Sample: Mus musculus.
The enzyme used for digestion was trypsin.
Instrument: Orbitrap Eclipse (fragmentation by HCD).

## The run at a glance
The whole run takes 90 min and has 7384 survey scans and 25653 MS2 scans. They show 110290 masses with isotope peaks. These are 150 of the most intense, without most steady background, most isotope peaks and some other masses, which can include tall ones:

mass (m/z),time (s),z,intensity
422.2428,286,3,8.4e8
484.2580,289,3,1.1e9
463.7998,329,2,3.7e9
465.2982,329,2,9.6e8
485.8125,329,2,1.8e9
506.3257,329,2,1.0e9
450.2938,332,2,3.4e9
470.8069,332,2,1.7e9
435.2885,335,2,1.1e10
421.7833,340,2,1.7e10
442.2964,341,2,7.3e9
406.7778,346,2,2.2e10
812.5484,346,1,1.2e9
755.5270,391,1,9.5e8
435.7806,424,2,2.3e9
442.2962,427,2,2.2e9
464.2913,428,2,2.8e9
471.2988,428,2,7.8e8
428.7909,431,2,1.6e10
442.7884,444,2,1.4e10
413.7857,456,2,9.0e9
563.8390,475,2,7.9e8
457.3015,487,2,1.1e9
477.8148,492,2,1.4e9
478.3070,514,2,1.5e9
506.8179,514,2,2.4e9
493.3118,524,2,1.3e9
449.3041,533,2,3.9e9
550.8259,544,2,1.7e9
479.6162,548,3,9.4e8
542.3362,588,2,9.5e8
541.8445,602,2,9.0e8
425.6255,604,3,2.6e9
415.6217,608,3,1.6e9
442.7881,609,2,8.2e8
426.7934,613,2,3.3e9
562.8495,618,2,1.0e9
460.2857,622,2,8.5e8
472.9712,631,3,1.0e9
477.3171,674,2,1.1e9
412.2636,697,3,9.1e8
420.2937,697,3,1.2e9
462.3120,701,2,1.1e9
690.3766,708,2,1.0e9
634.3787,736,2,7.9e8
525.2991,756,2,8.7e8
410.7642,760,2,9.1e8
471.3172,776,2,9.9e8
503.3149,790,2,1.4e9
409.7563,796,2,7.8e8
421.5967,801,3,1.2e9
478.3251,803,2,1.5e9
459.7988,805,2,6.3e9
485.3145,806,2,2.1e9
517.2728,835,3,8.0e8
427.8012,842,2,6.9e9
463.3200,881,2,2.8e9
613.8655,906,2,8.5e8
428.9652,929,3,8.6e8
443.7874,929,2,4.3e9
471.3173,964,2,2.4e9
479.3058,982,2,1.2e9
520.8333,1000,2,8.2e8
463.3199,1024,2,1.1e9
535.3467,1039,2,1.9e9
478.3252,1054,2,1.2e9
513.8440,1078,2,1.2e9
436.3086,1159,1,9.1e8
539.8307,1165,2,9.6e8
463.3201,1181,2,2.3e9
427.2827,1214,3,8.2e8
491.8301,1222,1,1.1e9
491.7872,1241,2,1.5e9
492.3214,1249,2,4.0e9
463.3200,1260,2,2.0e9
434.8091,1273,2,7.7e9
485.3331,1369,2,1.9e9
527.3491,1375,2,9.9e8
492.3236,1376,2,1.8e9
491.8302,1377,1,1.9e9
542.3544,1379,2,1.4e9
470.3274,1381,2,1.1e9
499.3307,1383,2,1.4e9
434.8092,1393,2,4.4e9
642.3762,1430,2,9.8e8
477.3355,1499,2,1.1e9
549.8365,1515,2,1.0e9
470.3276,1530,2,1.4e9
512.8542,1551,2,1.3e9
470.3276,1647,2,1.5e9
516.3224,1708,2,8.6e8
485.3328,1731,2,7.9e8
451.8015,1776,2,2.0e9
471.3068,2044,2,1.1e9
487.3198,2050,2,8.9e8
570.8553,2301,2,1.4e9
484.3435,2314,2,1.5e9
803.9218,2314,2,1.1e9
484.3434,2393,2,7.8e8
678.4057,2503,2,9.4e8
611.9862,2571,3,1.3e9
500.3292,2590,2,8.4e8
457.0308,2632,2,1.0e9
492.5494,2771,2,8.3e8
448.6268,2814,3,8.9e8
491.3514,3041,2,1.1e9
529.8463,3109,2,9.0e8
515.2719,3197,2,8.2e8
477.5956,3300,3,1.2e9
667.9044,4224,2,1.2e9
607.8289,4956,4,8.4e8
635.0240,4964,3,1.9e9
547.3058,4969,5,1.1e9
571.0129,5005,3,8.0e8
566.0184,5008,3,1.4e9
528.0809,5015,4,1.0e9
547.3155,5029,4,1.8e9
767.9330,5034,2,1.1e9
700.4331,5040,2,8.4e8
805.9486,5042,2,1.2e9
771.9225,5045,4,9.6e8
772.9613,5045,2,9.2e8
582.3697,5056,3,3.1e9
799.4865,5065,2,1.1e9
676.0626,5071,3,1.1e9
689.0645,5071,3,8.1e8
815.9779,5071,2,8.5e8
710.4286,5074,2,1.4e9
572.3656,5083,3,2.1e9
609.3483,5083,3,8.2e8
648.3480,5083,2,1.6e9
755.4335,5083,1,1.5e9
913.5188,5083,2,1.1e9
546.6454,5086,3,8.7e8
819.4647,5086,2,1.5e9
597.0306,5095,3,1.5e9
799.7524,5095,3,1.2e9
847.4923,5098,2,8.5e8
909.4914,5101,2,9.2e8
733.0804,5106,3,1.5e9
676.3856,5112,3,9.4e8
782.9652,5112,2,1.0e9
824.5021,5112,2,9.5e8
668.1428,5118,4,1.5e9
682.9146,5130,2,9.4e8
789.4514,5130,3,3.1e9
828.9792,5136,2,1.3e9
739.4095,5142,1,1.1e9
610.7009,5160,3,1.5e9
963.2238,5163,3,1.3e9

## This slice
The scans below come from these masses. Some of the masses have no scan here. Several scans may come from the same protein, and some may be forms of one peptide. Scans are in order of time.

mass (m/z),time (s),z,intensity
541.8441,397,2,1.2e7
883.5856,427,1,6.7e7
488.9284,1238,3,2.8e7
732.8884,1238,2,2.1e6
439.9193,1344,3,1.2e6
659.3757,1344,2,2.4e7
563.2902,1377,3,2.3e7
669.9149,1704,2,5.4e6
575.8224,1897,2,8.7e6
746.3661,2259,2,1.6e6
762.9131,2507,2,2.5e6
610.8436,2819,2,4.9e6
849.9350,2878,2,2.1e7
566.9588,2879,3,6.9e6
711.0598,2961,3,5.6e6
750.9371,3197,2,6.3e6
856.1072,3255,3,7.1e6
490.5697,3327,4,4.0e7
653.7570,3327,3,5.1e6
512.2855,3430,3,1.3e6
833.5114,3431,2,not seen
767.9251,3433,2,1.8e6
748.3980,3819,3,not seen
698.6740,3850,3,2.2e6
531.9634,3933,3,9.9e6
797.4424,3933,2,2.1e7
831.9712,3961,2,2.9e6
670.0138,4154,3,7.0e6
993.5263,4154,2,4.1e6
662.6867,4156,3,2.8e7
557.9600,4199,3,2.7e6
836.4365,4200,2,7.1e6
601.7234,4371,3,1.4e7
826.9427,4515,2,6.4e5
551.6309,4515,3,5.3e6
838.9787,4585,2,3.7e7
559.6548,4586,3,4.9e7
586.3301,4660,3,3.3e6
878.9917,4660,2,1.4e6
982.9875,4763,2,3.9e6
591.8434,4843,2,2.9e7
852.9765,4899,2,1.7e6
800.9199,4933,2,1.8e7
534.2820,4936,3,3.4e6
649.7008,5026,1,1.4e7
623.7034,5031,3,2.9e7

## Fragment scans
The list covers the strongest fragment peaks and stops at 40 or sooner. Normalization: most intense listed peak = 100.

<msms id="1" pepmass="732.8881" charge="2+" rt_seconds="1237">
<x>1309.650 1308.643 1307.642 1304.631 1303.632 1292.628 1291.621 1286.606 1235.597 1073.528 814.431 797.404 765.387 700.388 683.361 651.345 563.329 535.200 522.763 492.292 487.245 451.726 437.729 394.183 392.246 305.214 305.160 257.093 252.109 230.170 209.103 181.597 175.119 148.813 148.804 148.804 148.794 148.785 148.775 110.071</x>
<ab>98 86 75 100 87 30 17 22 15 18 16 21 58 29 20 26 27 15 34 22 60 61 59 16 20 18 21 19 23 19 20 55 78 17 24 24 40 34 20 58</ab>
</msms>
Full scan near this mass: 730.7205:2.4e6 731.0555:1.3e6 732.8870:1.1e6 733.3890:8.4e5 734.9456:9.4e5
Fragment matches:
110.071 imm H
175.119 y1
305.160 y2-NH3
305.214 cleaved tag
392.246 b1
394.183 NHAA internal
451.726 b5(2+)
487.245 b6(2+)
492.292 y4
522.763 b7(2+)
563.329 y5
651.345 b3
683.361 y6-NH3
700.388 y6
765.387 b4
797.404 y7-NH3
814.431 y7
1073.528 y9
Possible peptides:
1) [TMTpro]-SMQNHAAVFR | 0.99
Source protein: Succinate dehydrogenase [ubiquinone] flavoprotein subunit, mitochondrial (Sdha, Q8K2B3)

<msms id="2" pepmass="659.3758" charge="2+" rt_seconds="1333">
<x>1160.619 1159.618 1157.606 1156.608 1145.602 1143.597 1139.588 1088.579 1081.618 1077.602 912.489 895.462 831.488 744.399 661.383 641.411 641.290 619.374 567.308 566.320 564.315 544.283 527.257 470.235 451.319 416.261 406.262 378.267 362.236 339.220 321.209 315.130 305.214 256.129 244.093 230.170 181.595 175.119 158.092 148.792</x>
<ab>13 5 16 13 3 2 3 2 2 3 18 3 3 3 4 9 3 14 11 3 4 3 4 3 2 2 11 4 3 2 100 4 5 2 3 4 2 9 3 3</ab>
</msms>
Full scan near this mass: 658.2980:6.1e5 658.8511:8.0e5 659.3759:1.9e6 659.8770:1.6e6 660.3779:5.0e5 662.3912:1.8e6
Fragment matches:
158.092 y1-NH3
175.119 y1
256.129 PAS internal
305.214 cleaved tag
378.267 a1
406.262 b1
470.235 y4-NH3
527.257 y5-NH3
544.283 y5
661.383 b4
744.399 y7
831.488 b6
895.462 y9-NH3
912.489 y9
Possible peptides:
1) [TMTpro]-TPASLGPNTR | 0.99
Source protein: a variant or close relative of UDP-glucuronosyltransferase 2B17 (Ugt2b17, P17717)

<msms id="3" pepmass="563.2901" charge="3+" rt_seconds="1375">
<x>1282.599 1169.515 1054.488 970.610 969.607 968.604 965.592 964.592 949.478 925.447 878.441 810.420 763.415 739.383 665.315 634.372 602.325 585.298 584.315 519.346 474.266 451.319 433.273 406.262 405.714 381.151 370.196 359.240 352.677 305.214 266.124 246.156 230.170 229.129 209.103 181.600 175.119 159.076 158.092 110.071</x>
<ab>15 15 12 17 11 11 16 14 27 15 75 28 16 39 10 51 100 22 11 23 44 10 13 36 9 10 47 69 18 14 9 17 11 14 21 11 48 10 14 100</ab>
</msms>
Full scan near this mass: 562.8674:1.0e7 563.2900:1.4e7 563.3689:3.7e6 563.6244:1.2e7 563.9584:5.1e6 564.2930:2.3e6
Fragment matches:
110.071 imm H
158.092 y1-NH3
175.119 y1
209.103 AH internal
229.129 y2-NH3
246.156 y2
266.124 HQ internal
305.214 cleaved tag
359.240 y3
370.196 y6(2+)
381.151 HQD internal
405.714 y7(2+)
406.262 b1
474.266 y4
519.346 b2
584.315 y5-H2O
585.298 y5-NH3
602.325 y5
634.372 b3
665.315 b9(2+)
739.383 y6
763.415 b4
810.420 y7
878.441 b5
925.447 y8
949.478 b6
1054.488 y9
1169.515 y10
1282.599 y11
Possible peptides:
1) [TMTpro]-TLDEDAHQDIAR | 0.99
Source protein: Phenazine biosynthesis-like domain-containing protein 2 (Pbld2, Q9CXN7)

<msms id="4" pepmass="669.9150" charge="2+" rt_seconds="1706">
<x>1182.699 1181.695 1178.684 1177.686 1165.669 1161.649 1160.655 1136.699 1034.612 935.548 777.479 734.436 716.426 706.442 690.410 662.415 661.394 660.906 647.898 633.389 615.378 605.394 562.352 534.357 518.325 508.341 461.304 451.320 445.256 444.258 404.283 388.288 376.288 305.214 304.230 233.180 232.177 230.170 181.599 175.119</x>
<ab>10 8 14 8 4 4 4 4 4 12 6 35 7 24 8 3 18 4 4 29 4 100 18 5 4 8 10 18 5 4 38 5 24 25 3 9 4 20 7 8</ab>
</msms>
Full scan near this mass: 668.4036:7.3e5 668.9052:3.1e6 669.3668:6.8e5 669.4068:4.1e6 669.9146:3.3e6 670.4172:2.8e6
Fragment matches:
305.214 cleaved tag
376.288 a1
404.283 b1
451.320 y1
461.304 b2
508.341 y2
534.357 a3
562.352 b3
605.394 y3
615.378 b4-H2O
633.389 b4
660.906 precursor-H2O(2+)
706.442 y4
716.426 b5-H2O
734.436 b5
777.479 y5
935.548 y7
Possible peptides:
1) [TMTpro]-VGTATPGK[TMTpro] | 0.99
Source protein: 1,4-alpha-glucan-branching enzyme (Gbe1, Q9D6Y9)

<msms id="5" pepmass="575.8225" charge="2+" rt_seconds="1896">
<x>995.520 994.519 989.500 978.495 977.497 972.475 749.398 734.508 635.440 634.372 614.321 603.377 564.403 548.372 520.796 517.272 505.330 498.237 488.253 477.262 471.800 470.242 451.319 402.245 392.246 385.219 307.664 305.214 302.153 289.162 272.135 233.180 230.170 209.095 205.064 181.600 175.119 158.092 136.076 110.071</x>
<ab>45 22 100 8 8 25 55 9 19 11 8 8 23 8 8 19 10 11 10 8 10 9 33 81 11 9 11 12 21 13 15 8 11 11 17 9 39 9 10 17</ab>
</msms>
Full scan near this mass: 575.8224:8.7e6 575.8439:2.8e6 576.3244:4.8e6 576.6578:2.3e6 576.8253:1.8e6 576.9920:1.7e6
Fragment matches:
158.092 y1-NH3
175.119 y1
272.135 y2-NH3
289.162 y2
305.214 cleaved tag
385.219 y3-NH3
392.246 b1
402.245 y3
505.330 b2
517.272 y4
634.372 b3
749.398 b4
Possible peptides:
1) [TMTpro]-SLEDLNR | 0.99
Source protein: Apolipoprotein A-IV (Apoa4, P06728)

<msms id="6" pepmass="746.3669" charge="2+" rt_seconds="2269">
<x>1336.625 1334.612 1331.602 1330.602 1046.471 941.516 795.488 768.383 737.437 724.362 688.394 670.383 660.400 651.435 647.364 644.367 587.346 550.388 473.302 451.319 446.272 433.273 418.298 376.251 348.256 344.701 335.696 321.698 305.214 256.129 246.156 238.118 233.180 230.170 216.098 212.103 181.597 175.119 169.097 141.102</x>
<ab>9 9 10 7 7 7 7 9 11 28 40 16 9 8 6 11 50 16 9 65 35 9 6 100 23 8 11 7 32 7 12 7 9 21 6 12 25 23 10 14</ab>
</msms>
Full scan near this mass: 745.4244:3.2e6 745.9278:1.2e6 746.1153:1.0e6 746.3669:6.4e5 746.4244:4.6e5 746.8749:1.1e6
Fragment matches: none
Possible peptides: unassigned

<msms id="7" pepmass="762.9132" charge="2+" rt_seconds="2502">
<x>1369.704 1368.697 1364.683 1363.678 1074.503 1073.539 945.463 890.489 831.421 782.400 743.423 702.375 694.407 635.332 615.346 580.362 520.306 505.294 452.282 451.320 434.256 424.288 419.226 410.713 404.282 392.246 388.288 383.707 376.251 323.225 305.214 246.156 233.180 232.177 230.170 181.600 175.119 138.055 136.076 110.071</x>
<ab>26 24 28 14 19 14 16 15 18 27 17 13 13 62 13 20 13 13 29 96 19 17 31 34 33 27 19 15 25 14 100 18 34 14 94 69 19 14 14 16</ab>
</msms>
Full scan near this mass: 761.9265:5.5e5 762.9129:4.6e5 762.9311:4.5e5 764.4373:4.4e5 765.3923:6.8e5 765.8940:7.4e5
Fragment matches:
136.076 imm Y
305.214 cleaved tag
392.246 b1
451.320 y1
520.306 b2
580.362 y2
635.332 b3
743.423 y3
782.400 b4
890.489 y4
945.463 b5
1074.503 b6
Possible peptides:
1) [TMTpro]-SQDFYEK[TMTpro] | 0.99
Source protein: NADH dehydrogenase [ubiquinone] 1 alpha subcomplex assembly factor 2 (Ndufaf2, Q59J78)

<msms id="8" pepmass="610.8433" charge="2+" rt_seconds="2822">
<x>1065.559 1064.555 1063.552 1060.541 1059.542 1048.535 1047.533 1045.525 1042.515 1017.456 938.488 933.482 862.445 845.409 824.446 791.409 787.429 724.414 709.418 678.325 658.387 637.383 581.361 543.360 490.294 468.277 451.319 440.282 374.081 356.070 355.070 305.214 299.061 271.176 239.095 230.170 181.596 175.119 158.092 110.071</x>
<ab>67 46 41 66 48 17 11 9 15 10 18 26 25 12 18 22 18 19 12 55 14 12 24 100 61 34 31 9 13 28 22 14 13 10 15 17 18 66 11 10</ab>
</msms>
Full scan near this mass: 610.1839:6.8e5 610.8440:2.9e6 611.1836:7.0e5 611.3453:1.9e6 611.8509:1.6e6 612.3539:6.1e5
Fragment matches:
158.092 y1-NH3
175.119 y1
271.176 y2-NH3
305.214 cleaved tag
543.360 y5
658.387 y6
678.325 b3
787.429 y7
791.409 b4
862.445 b5
933.482 b6
Possible peptides:
1) [TMTpro]-EEDLAALR | 0.99
Source protein: Dynamin-like GTPase OPA1, mitochondrial (Opa1, P58281)

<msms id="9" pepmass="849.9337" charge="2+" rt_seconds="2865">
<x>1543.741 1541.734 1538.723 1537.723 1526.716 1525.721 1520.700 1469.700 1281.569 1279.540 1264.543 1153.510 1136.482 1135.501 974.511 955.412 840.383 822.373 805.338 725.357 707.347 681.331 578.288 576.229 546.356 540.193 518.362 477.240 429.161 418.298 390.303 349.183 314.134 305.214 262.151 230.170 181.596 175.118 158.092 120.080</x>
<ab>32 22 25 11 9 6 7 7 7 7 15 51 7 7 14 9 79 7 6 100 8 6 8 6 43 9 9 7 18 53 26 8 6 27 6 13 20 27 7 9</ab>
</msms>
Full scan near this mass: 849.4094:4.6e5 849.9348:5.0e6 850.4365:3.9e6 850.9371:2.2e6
Fragment matches:
120.080 imm F
158.092 y1-NH3
175.118 y1
262.151 y2
305.214 cleaved tag
314.134 PTD internal
349.183 y3
390.303 a1
418.298 b1
429.161 PTDD internal
477.240 y4
518.362 a2
546.356 b2
576.229 PTDDF internal
578.288 y5
707.347 y6-H2O
725.357 y6
822.373 y7-H2O
840.383 y7
955.412 y8
974.511 b6
1135.501 y10-H2O
1136.482 y10-NH3
1153.510 y10
1264.543 y11-NH3
1281.569 y11
Possible peptides:
1) [TMTpro]-LQPTDDFTQSSR | 0.99
Source protein: Phenazine biosynthesis-like domain-containing protein 2 (Pbld2, Q9CXN7)

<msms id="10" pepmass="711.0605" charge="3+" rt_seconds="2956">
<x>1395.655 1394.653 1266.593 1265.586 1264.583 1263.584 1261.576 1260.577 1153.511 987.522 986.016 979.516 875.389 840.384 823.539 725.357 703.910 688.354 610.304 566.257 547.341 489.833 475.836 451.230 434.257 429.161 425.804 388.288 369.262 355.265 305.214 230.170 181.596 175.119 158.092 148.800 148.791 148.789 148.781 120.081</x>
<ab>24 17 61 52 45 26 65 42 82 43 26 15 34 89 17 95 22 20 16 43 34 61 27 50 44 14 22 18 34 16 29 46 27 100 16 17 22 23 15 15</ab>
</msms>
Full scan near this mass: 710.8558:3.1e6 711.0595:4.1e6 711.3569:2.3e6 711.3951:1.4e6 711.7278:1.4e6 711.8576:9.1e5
Against scan 9, the neutral mass is about 432.31 Da heavier. The peaks in common include scan 9's y1, y6, y7 and y10.
Fragment matches:
120.081 imm F
158.092 y1-NH3
175.119 y1
305.214 cleaved tag
369.262 b1(2+)
425.804 b2(2+)
429.161 PTDD internal
489.833 b3(2+)
703.910 b7(2+)
725.357 y6
840.384 y7
1153.511 y10
1394.653 y12
1395.655 y12+i
Possible peptides:
1) [TMTpro]-K[TMTpro]LQPTDDFTQSSR | 0.99
Source protein: Phenazine biosynthesis-like domain-containing protein 2 (Pbld2, Q9CXN7)

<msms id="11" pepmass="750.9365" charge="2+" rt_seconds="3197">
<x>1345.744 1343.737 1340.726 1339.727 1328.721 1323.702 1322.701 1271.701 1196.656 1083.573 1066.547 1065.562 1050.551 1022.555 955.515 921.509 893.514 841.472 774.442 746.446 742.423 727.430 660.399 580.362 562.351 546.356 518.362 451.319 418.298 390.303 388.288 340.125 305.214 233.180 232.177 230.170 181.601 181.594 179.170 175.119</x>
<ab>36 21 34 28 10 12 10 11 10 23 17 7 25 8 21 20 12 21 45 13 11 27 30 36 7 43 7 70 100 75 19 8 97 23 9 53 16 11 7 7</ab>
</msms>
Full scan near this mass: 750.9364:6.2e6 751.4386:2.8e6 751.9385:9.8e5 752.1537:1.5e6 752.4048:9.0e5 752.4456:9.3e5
Fragment matches:
305.214 cleaved tag
390.303 a1
418.298 b1
451.319 y1
518.362 a2
546.356 b2
562.351 y2-H2O
580.362 y2
660.399 b3
727.430 y3
742.423 precursor-NH3(2+)
746.446 a4
774.442 b4
841.472 y4
893.514 a5
921.509 b5
955.515 y5
1022.555 a6
1050.551 b6
1065.562 y6-H2O
1066.547 y6-NH3
1083.573 y6
Possible peptides:
1) [TMTpro]-IQNNFEK[TMTpro] | 0.99
Source protein: Glycogen debranching enzyme (Agl, F8VPN4)

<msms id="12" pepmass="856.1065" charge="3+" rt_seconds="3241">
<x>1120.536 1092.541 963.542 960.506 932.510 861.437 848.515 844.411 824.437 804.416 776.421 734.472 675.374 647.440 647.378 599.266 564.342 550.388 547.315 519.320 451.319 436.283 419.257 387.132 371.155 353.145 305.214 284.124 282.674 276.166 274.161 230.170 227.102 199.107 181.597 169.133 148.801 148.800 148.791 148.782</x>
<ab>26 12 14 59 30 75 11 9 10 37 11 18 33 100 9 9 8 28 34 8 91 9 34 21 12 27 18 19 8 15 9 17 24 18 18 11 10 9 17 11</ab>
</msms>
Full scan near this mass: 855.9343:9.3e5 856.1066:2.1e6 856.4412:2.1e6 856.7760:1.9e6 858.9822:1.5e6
Fragment matches:
199.107 PE-CO internal
227.102 PE internal
284.124 PEG internal
305.214 cleaved tag
371.155 PEGS internal
387.132 C[Carbamidomethyl]PE internal
419.257 b1
451.319 y1
519.320 a2
547.315 b2
550.388 y2
599.266 PEGSID internal
647.378 a3
647.440 y3
675.374 b3
734.472 y4
776.421 a4
804.416 b4
844.411 b5-NH3
848.515 y5
861.437 b5
932.510 a6
960.506 b6
963.542 y6
1092.541 a7
1120.536 b7
Possible peptides:
1) [TMTpro]-NQQEGVC[Carbamidomethyl]PEGSIDNSPVK[TMTpro] | 0.99
Source protein: Serotransferrin (Tf, Q921I1)

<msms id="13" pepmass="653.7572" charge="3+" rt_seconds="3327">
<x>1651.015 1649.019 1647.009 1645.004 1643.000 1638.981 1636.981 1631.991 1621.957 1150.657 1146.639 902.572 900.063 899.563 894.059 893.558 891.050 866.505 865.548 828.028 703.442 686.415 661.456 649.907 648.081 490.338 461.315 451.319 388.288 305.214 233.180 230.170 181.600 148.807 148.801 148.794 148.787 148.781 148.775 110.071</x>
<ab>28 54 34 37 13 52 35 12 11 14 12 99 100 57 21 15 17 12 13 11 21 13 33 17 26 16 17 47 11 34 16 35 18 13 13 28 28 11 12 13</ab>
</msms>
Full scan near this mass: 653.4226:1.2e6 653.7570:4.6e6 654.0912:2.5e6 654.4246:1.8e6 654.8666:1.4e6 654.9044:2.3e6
Fragment matches:
305.214 cleaved tag
451.319 y1
461.315 b1
648.081 precursor-NH3(3+)
649.907 b5(2+)
661.456 y3
686.415 b3-NH3
703.442 b3
866.505 b4
Possible peptides:
1) [TMTpro]-RLEYK[TMTpro]PIK[TMTpro] | 0.98
Source protein: Pyruvate carboxylase, mitochondrial (Pc, Q05920)

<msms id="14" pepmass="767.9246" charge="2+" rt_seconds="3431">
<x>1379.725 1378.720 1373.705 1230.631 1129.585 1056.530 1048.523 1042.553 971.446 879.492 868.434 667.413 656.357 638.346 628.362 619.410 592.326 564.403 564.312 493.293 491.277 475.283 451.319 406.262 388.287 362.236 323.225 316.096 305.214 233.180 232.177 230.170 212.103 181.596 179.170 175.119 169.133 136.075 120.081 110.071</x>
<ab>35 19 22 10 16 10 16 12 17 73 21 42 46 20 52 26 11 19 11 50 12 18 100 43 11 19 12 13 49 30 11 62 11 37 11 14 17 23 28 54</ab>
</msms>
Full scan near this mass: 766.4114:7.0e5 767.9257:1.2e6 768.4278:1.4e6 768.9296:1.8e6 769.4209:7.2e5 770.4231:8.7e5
Fragment matches:
136.075 imm Y
305.214 cleaved tag
316.096 PDC internal
406.262 b1
451.319 y1
475.283 b2-H2O
493.293 b2
564.403 y2
628.362 a3
638.346 b3-H2O
656.357 b3
667.413 y3
868.434 b5
879.492 y5
971.446 b6
1042.553 y6
1129.585 y7
Possible peptides:
1) [TMTpro]-TSYPDCIK[TMTpro] | 0.99
Source protein: Serotransferrin (Tf, Q921I1)

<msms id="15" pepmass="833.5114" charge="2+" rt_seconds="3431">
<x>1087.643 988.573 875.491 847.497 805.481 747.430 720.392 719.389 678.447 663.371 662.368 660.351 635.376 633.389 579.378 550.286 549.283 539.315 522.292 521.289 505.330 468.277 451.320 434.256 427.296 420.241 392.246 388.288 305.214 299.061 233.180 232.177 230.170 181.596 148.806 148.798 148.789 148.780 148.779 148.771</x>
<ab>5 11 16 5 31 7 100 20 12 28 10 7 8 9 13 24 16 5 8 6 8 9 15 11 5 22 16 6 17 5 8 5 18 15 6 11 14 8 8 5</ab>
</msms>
Fragment matches:
305.214 cleaved tag
392.246 b1
451.320 y1
505.330 b2
579.378 y2
633.389 b3
678.447 y3
747.430 b4
847.497 a5
875.491 b5
988.573 b6
1087.643 b7
Possible peptides:
1) [TMTpro]-SLQNQIVQK[TMTpro] | 0.99
Source protein: Aldehyde dehydrogenase family 3 member A2 (Aldh3a2, P47740)

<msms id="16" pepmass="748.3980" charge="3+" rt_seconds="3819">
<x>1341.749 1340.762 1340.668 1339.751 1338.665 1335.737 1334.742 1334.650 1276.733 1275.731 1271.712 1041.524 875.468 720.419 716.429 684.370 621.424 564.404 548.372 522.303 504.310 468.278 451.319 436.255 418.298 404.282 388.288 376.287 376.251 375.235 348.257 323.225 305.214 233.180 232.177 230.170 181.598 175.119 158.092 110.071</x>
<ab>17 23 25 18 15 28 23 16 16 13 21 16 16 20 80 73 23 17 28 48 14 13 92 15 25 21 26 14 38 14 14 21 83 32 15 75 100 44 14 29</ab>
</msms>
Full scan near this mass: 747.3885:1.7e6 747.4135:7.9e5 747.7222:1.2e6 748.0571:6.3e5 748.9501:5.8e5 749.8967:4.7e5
Fragment matches:
305.214 cleaved tag
348.257 a1
376.251 b1
451.319 y1
720.419 y4
Possible peptides:
1) [TMTpro]-AC[Carbamidomethyl]ALSIAESC[Carbamidomethyl]RPGDK[TMTpro] | 0.55
2) something else | 0.45
Source protein: Succinate dehydrogenase [ubiquinone] flavoprotein subunit, mitochondrial (Sdha, Q8K2B3), if the peptide is right

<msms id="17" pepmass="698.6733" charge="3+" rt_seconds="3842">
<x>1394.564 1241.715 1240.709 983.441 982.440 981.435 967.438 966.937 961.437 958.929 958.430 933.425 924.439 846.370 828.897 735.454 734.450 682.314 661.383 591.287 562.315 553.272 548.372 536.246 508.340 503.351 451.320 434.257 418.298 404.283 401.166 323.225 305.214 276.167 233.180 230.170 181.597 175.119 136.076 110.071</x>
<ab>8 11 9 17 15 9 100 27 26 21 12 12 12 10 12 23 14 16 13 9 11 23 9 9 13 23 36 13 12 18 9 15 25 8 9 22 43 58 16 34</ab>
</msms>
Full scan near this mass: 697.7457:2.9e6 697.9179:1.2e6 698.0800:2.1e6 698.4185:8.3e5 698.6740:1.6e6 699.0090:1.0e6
Fragment matches:
110.071 imm H
136.076 imm Y
175.119 y1
276.167 y2
305.214 cleaved tag
404.283 b1
503.351 b2
536.246 y4-NH3
553.272 y4
682.314 y5
924.439 y7
Possible peptides:
1) [TMTpro]-VVHSYEELEENYTR plus a sodium ion in place of a proton (+21.982 Da), site not determined | 0.90
Source protein: Pyruvate carboxylase, mitochondrial (Pc, Q05920)

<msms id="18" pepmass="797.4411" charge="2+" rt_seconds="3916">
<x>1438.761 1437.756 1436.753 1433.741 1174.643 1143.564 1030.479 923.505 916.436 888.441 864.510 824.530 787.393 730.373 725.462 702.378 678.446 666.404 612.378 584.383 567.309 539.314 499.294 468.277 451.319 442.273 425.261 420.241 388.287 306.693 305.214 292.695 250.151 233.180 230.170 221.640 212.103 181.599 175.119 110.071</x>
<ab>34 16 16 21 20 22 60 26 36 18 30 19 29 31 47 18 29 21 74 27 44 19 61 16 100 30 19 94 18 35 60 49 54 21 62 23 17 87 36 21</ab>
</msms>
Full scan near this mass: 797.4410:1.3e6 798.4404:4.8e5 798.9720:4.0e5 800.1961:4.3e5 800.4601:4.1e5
Fragment matches:
305.214 cleaved tag
420.241 b1
451.319 y1
539.314 a2
567.309 b2
678.446 y3
702.378 a3
730.373 b3
787.393 b4
864.510 y5
888.441 a5
916.436 b5
1030.479 b6
1143.564 b7
1174.643 y7
Possible peptides:
1) [TMTpro]-DFYGENIK[TMTpro] | 0.99
Source protein: Aldehyde dehydrogenase family 3 member A2 (Aldh3a2, P47740)

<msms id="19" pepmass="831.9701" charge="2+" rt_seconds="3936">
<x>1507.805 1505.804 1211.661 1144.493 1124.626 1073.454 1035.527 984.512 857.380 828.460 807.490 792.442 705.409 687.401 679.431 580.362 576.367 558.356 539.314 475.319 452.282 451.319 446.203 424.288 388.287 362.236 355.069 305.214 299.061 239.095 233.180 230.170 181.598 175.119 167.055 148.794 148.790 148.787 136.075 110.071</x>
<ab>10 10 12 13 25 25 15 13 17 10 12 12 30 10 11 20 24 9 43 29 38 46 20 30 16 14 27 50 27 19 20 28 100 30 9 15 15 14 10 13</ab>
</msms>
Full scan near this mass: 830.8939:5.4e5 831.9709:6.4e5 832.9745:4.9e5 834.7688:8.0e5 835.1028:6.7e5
Fragment matches:
136.075 imm Y
305.214 cleaved tag
424.288 a1
446.203 PGYQ internal
451.319 y1
452.282 b1
539.314 b2
580.362 y2
679.431 y3
807.490 y4
984.512 b6
1124.626 y7
1211.661 y8
Possible peptides:
1) [TMTpro]-FSPGYQVEK[TMTpro] | 0.99
Source protein: a variant or close relative of UDP-glucuronosyltransferase 2B17 (Ugt2b17, P17717)

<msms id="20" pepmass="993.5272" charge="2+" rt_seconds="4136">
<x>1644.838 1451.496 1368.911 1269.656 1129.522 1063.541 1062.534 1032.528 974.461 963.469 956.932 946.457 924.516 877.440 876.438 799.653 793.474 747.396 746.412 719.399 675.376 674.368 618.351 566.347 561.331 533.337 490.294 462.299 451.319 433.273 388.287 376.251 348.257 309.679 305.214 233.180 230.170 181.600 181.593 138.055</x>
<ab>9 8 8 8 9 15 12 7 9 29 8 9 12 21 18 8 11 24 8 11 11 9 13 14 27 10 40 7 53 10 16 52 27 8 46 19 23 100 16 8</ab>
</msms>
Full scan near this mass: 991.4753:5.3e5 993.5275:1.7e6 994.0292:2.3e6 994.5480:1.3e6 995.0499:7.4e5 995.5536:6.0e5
Fragment matches:
305.214 cleaved tag
348.257 a1
376.251 b1
451.319 y1
462.299 a2
490.294 b2
533.337 a3
561.331 b3
566.347 y2
618.351 b4
719.399 a5
747.396 b5
793.474 y4
876.438 b6
924.516 y5
963.469 b7
1062.534 b8
1063.541 b8+i
Possible peptides:
1) [TMTpro]-ANAGEESVMNLDK[TMTpro] | 0.99
Source protein: Succinate dehydrogenase [ubiquinone] flavoprotein subunit, mitochondrial (Sdha, Q8K2B3)

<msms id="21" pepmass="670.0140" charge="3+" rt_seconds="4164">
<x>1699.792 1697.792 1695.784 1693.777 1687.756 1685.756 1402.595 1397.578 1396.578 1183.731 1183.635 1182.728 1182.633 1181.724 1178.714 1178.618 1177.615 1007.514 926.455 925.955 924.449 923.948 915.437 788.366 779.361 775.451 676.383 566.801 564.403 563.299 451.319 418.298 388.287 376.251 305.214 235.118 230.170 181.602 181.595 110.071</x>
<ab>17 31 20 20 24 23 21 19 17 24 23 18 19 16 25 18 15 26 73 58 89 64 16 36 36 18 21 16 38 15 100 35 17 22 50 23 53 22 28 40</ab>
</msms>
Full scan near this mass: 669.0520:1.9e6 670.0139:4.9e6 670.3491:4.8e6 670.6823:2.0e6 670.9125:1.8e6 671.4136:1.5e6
Fragment matches: none
Possible peptides: no peptide assigned

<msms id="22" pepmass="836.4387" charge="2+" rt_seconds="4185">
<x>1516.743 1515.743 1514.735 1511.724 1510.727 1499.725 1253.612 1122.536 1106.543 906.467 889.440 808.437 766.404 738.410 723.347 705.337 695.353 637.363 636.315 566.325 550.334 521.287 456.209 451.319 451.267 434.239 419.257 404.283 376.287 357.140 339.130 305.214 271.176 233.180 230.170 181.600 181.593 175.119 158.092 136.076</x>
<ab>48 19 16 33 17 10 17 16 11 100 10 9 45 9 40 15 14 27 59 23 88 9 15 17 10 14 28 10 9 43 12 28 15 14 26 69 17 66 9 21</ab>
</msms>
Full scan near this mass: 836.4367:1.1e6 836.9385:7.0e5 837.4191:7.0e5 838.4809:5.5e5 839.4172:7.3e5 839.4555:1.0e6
Fragment matches:
136.076 imm Y
158.092 y1-NH3
175.119 y1
271.176 y2-NH3
305.214 cleaved tag
357.140 PGSD internal
419.257 b1
434.239 y3-NH3
451.267 y3
456.209 PGSDV internal
550.334 y4
566.325 b2
637.363 b3
738.410 a4
766.404 b4
889.440 y8-NH3
906.467 y8
1106.543 y10
1122.536 b8
1253.612 y11
Possible peptides:
1) [TMTpro]-NFAEPGSDVYLR | 0.99
Source protein: Glycogen debranching enzyme (Agl, F8VPN4)

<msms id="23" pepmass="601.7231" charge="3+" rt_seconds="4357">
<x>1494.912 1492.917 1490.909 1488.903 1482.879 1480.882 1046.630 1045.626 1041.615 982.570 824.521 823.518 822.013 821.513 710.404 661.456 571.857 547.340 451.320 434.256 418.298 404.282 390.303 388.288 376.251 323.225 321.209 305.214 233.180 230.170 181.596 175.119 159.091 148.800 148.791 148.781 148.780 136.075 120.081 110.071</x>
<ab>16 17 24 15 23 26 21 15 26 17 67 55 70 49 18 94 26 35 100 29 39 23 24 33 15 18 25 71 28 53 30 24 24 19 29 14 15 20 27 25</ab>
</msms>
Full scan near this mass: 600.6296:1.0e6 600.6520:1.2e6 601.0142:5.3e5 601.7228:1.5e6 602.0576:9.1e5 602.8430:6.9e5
Relative to scan 13, this peptide measures about 156.10 Da lighter. The peaks in common include scan 13's y1 and y3. Moved by the same mass, divided by the ion's charge: scan 13's b3 to 547.340 (b2 here), b4 to 710.404 (b3 here), b5(2+) to 571.857 (b4(2+) here).
Fragment matches:
136.075 imm Y
305.214 cleaved tag
390.303 a1
418.298 b1
451.320 y1
547.340 b2
571.857 b4(2+)
661.456 y3
710.404 b3
Possible peptides:
1) [TMTpro]-LEYK[TMTpro]PIK[TMTpro] | 0.95
Source protein: Pyruvate carboxylase, mitochondrial (Pc, Q05920)

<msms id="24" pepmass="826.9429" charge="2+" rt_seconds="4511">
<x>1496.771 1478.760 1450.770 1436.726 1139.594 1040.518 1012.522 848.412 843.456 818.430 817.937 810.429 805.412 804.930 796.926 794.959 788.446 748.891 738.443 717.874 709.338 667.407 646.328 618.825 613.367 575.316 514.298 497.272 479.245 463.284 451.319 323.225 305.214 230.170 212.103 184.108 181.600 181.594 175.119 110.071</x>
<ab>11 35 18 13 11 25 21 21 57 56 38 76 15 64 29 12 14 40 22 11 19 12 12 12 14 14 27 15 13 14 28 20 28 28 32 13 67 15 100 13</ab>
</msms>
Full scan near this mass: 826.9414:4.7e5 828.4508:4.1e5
Fragment matches:
175.119 y1
305.214 cleaved tag
463.284 b2
497.272 y4-NH3
514.298 y4
613.367 y5
646.328 y11(2+)
810.429 b5
817.937 precursor-H2O(2+)
818.430 precursor-NH3(2+)
843.456 y7
1012.522 a7
1040.518 b7
1139.594 b8
1450.770 a11
1478.760 b11
Possible peptides:
1) [TMTpro]-GTPLDTEVPLER and a sodium ion in place of a proton (+21.982 Da), position not fixed by the fragments | 0.90
Source protein: Pyruvate carboxylase, mitochondrial (Pc, Q05920)

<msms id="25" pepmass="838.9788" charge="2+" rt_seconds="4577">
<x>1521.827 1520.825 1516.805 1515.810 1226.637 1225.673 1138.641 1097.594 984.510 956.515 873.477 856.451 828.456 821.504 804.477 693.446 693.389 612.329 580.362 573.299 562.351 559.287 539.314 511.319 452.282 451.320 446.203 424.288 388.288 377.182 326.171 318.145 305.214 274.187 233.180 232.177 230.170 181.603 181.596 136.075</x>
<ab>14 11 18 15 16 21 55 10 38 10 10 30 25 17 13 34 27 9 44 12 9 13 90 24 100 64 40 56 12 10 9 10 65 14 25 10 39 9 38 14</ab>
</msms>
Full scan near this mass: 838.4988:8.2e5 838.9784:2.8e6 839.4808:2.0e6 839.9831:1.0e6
Fragment matches:
136.075 imm Y
305.214 cleaved tag
318.145 PGY internal
424.288 a1
446.203 PGYQ internal
451.320 y1
452.282 b1
511.319 a2
539.314 b2
559.287 PGYQI internal
562.351 y2-H2O
580.362 y2
693.389 b4
693.446 y3
804.477 y4-NH3
821.504 y4
828.456 a5
856.451 b5
956.515 a6
984.510 b6
1097.594 b7
1138.641 y7
1225.673 y8
1226.637 b8
Possible peptides:
1) [TMTpro]-FSPGYQIEK[TMTpro] | 0.99
Source protein: UDP-glucuronosyltransferase 2B17 (Ugt2b17, P17717)

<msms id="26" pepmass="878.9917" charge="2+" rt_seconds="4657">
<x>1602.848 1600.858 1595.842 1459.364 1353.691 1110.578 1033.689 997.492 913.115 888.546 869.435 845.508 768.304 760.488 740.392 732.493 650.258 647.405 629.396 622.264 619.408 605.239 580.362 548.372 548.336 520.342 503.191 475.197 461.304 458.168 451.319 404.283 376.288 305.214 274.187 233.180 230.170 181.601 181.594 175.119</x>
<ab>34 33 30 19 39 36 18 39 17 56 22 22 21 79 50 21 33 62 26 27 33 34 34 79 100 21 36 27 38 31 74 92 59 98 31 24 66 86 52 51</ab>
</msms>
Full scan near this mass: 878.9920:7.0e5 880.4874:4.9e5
Fragment matches:
305.214 cleaved tag
376.288 a1
404.283 b1
451.319 y1
461.304 b2
520.342 a3
548.336 b3
580.362 y2
619.408 a4
629.396 b4-H2O
647.405 b4
732.493 a5
740.392 y4
760.488 b5
869.435 y5
888.546 b6
997.492 y6
1110.578 y7
1353.691 y10
Possible peptides:
1) [TMTpro]-VGSVLQEGCEK[TMTpro] | 0.99
Source protein: Succinate dehydrogenase [ubiquinone] flavoprotein subunit, mitochondrial (Sdha, Q8K2B3)

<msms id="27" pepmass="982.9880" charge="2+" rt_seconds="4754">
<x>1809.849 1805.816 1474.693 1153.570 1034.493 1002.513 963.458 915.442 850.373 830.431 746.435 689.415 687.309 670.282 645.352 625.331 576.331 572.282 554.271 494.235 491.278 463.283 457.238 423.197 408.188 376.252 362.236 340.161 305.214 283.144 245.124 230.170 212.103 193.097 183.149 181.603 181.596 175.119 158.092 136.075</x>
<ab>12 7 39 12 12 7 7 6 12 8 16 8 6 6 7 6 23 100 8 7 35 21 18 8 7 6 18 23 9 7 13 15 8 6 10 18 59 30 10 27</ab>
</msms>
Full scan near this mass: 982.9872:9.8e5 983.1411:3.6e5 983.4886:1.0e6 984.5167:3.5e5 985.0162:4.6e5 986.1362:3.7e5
Fragment matches:
136.075 imm Y
158.092 y1-NH3
175.119 y1
212.103 PGG internal
245.124 y2-NH3
305.214 cleaved tag
340.161 PGGQ internal
362.236 b1
408.188 y3-NH3
463.283 a2
491.278 b2
554.271 y4-H2O
572.282 y4
645.352 b4
670.282 y5-NH3
687.309 y5
830.431 b6
850.373 y6
963.458 y7
1002.513 b8
1034.493 y8
1474.693 y13
Possible peptides:
1) [TMTpro]-GEPGGQTALYDFYSR | 0.99
Source protein: Phenazine biosynthesis-like domain-containing protein 2 (Pbld2, Q9CXN7)

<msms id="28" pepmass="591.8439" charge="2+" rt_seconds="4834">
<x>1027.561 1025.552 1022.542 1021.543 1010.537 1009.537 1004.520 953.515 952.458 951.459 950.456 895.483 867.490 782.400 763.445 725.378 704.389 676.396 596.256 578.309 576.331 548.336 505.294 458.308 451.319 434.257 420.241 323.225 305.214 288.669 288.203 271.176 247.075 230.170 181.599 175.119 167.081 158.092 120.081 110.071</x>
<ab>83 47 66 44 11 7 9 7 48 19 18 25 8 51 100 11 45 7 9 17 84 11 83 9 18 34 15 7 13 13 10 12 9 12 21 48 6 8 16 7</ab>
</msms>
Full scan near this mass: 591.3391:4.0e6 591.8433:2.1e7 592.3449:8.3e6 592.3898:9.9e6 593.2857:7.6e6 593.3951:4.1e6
Fragment matches:
120.081 imm F
158.092 y1-NH3
175.119 y1
271.176 y2-NH3
288.203 y2
305.214 cleaved tag
420.241 b1
458.308 y4
578.309 b3
725.378 b4
763.445 y7
782.400 b5
867.490 a6
895.483 b6
Possible peptides:
1) [TMTpro]-DSAFGLLR | 0.99
Source protein: Serotransferrin (Tf, Q921I1)

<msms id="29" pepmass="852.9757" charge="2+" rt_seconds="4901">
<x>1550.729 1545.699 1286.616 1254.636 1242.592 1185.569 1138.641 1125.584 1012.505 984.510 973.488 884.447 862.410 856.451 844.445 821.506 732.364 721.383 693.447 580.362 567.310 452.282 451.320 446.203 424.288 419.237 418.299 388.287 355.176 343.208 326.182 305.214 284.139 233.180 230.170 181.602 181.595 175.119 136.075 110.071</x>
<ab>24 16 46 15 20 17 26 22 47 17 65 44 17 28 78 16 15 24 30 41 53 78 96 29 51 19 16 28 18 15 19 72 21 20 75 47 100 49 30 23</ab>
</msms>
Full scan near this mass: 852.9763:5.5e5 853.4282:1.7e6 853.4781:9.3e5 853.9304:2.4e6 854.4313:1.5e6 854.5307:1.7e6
Relative to scan 25, the neutral mass is about 27.99 Da heavier. Shared peaks include scan 25's b1, y1, y2, y3, y4 and y7. Moved by the same mass: scan 25's b2 to 567.310, b4 to 721.383, b5 to 884.447, b6 to 1012.505, b7 to 1125.584.
Fragment matches:
136.075 imm Y
305.214 cleaved tag
424.288 a1
446.203 PGYQ internal
451.320 y1
452.282 b1
567.310 b2
580.362 y2
693.447 y3
721.383 b4
821.506 y4
856.451 a5
884.447 b5
984.510 a6
1012.505 b6
1125.584 b7
1138.641 y7
1254.636 b8
Possible peptides:
1) [TMTpro]-FS[Formyl]PGYQIEK[TMTpro] | 0.90
Source protein: UDP-glucuronosyltransferase 2B17 (Ugt2b17, P17717)

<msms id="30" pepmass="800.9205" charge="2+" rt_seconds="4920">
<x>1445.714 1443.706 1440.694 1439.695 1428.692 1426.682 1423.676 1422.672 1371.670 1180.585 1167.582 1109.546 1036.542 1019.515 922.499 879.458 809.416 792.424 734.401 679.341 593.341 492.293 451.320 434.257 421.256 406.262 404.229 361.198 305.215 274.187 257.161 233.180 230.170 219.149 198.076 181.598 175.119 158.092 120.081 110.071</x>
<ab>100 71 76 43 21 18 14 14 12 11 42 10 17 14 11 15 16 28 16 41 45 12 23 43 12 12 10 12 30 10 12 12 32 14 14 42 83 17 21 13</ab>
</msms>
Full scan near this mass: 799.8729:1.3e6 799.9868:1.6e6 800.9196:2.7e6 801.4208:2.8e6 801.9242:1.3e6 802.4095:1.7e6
Fragment matches:
120.081 imm F
158.092 y1-NH3
175.119 y1
257.161 y2-NH3
274.187 y2
305.215 cleaved tag
404.229 y3-NH3
406.262 a1
421.256 y3
434.257 b1
492.293 y4
593.341 y5
679.341 b3
792.424 b4
809.416 y7
879.458 b5
922.499 y8
1019.515 y9-NH3
1036.542 y9
1109.546 b7
1167.582 y10
1180.585 b8
Possible peptides:
1) [TMTpro]-EMNLSETAFVR | 0.99
Source protein: Phenazine biosynthesis-like domain-containing protein 2 (Pbld2, Q9CXN7)

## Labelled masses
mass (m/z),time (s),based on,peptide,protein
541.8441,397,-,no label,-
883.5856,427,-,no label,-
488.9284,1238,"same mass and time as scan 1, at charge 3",[TMTpro]-SMQNHAAVFR,Sdha
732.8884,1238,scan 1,[TMTpro]-SMQNHAAVFR,Sdha
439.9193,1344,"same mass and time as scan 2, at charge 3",[TMTpro]-TPASLGPNTR,a variant or close relative of Ugt2b17
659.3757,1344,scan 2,[TMTpro]-TPASLGPNTR,a variant or close relative of Ugt2b17
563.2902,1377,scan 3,[TMTpro]-TLDEDAHQDIAR,Pbld2
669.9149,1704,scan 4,[TMTpro]-VGTATPGK[TMTpro],Gbe1
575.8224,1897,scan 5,[TMTpro]-SLEDLNR,Apoa4
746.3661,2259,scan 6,no label,-
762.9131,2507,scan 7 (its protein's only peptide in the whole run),[TMTpro]-SQDFYEK[TMTpro],Ndufaf2 (rests on one peptide)
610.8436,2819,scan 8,[TMTpro]-EEDLAALR,Opa1
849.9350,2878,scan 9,[TMTpro]-LQPTDDFTQSSR,Pbld2
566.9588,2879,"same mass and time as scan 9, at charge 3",[TMTpro]-LQPTDDFTQSSR,Pbld2
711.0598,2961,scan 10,[TMTpro]-K[TMTpro]LQPTDDFTQSSR,Pbld2
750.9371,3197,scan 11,[TMTpro]-IQNNFEK[TMTpro],Agl
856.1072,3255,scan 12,[TMTpro]-NQQEGVC[Carbamidomethyl]PEGSIDNSPVK[TMTpro],Tf
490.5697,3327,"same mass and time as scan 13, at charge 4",[TMTpro]-RLEYK[TMTpro]PIK[TMTpro],Pc
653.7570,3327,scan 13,[TMTpro]-RLEYK[TMTpro]PIK[TMTpro],Pc
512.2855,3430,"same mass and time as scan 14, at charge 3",[TMTpro]-TSYPDCIK[TMTpro],Tf
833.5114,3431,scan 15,[TMTpro]-SLQNQIVQK[TMTpro],Aldh3a2
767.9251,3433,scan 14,[TMTpro]-TSYPDCIK[TMTpro],Tf
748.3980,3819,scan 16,[TMTpro]-AC[Carbamidomethyl]ALSIAESC[Carbamidomethyl]RPGDK[TMTpro] (uncertain),"Sdha, if the peptide is right"
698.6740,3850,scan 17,"[TMTpro]-VVHSYEELEENYTR and a sodium ion in place of a proton (+21.982 Da), position not fixed by the fragments",Pc
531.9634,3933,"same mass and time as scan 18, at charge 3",[TMTpro]-DFYGENIK[TMTpro],Aldh3a2
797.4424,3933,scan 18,[TMTpro]-DFYGENIK[TMTpro],Aldh3a2
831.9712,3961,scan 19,[TMTpro]-FSPGYQVEK[TMTpro],a variant or close relative of Ugt2b17
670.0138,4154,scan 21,no label,-
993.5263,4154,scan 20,[TMTpro]-ANAGEESVMNLDK[TMTpro],Sdha
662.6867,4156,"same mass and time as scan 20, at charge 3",[TMTpro]-ANAGEESVMNLDK[TMTpro],Sdha
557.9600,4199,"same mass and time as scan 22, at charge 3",[TMTpro]-NFAEPGSDVYLR,Agl
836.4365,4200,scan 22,[TMTpro]-NFAEPGSDVYLR,Agl
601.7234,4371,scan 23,[TMTpro]-LEYK[TMTpro]PIK[TMTpro],Pc
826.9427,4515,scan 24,[TMTpro]-GTPLDTEVPLER with a sodium ion in place of a proton (+21.982 Da); the site is not settled,Pc
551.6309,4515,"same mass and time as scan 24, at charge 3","[TMTpro]-GTPLDTEVPLER plus a sodium ion in place of a proton (+21.982 Da), site not determined",Pc
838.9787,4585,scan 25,[TMTpro]-FSPGYQIEK[TMTpro],Ugt2b17
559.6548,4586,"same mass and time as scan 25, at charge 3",[TMTpro]-FSPGYQIEK[TMTpro],Ugt2b17
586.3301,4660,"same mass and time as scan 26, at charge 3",[TMTpro]-VGSVLQEGCEK[TMTpro],Sdha
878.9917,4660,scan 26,[TMTpro]-VGSVLQEGCEK[TMTpro],Sdha
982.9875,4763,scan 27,[TMTpro]-GEPGGQTALYDFYSR,Pbld2
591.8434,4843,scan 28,[TMTpro]-DSAFGLLR,Tf
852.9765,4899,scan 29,[TMTpro]-FS[Formyl]PGYQIEK[TMTpro],Ugt2b17
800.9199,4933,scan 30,[TMTpro]-EMNLSETAFVR,Pbld2
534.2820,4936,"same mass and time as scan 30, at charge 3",[TMTpro]-EMNLSETAFVR,Pbld2
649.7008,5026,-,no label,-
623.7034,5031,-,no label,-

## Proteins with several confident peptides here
- Scans 1, 20 and 26: 3 peptides of Succinate dehydrogenase [ubiquinone] flavoprotein subunit, mitochondrial (Sdha, Q8K2B3). These scans cover residues 486-498 and 518-538 of its 664 residues. Scan 16 may belong here too.
- Scans 2, 19, 25 and 29: 3 peptides of UDP-glucuronosyltransferase 2B17 (Ugt2b17, P17717) or of its close relatives.
- Scans 3, 9, 10, 27 and 30: 5 peptides of Phenazine biosynthesis-like domain-containing protein 2 (Pbld2, Q9CXN7). These scans cover residues 29-64 and 202-216 of its 288 residues.
- Scans 11 and 22: 2 peptides of Glycogen debranching enzyme (Agl, F8VPN4). These scans cover residues 470-481 and 1331-1337 of its 1532 residues.
- Scans 12, 14 and 28: 3 peptides of Serotransferrin (Tf, Q921I1). These scans cover residues 62-69, 316-323 and 344-361 of its 697 residues.
- Scans 13, 17, 23 and 24: 4 peptides of Pyruvate carboxylase, mitochondrial (Pc, Q05920). These scans cover residues 31-38, 206-219 and 819-830 of its 1178 residues.
- Scans 15 and 18: 2 peptides of Aldehyde dehydrogenase family 3 member A2 (Aldh3a2, P47740). These scans cover residues 252-260 and 267-274 of its 484 residues.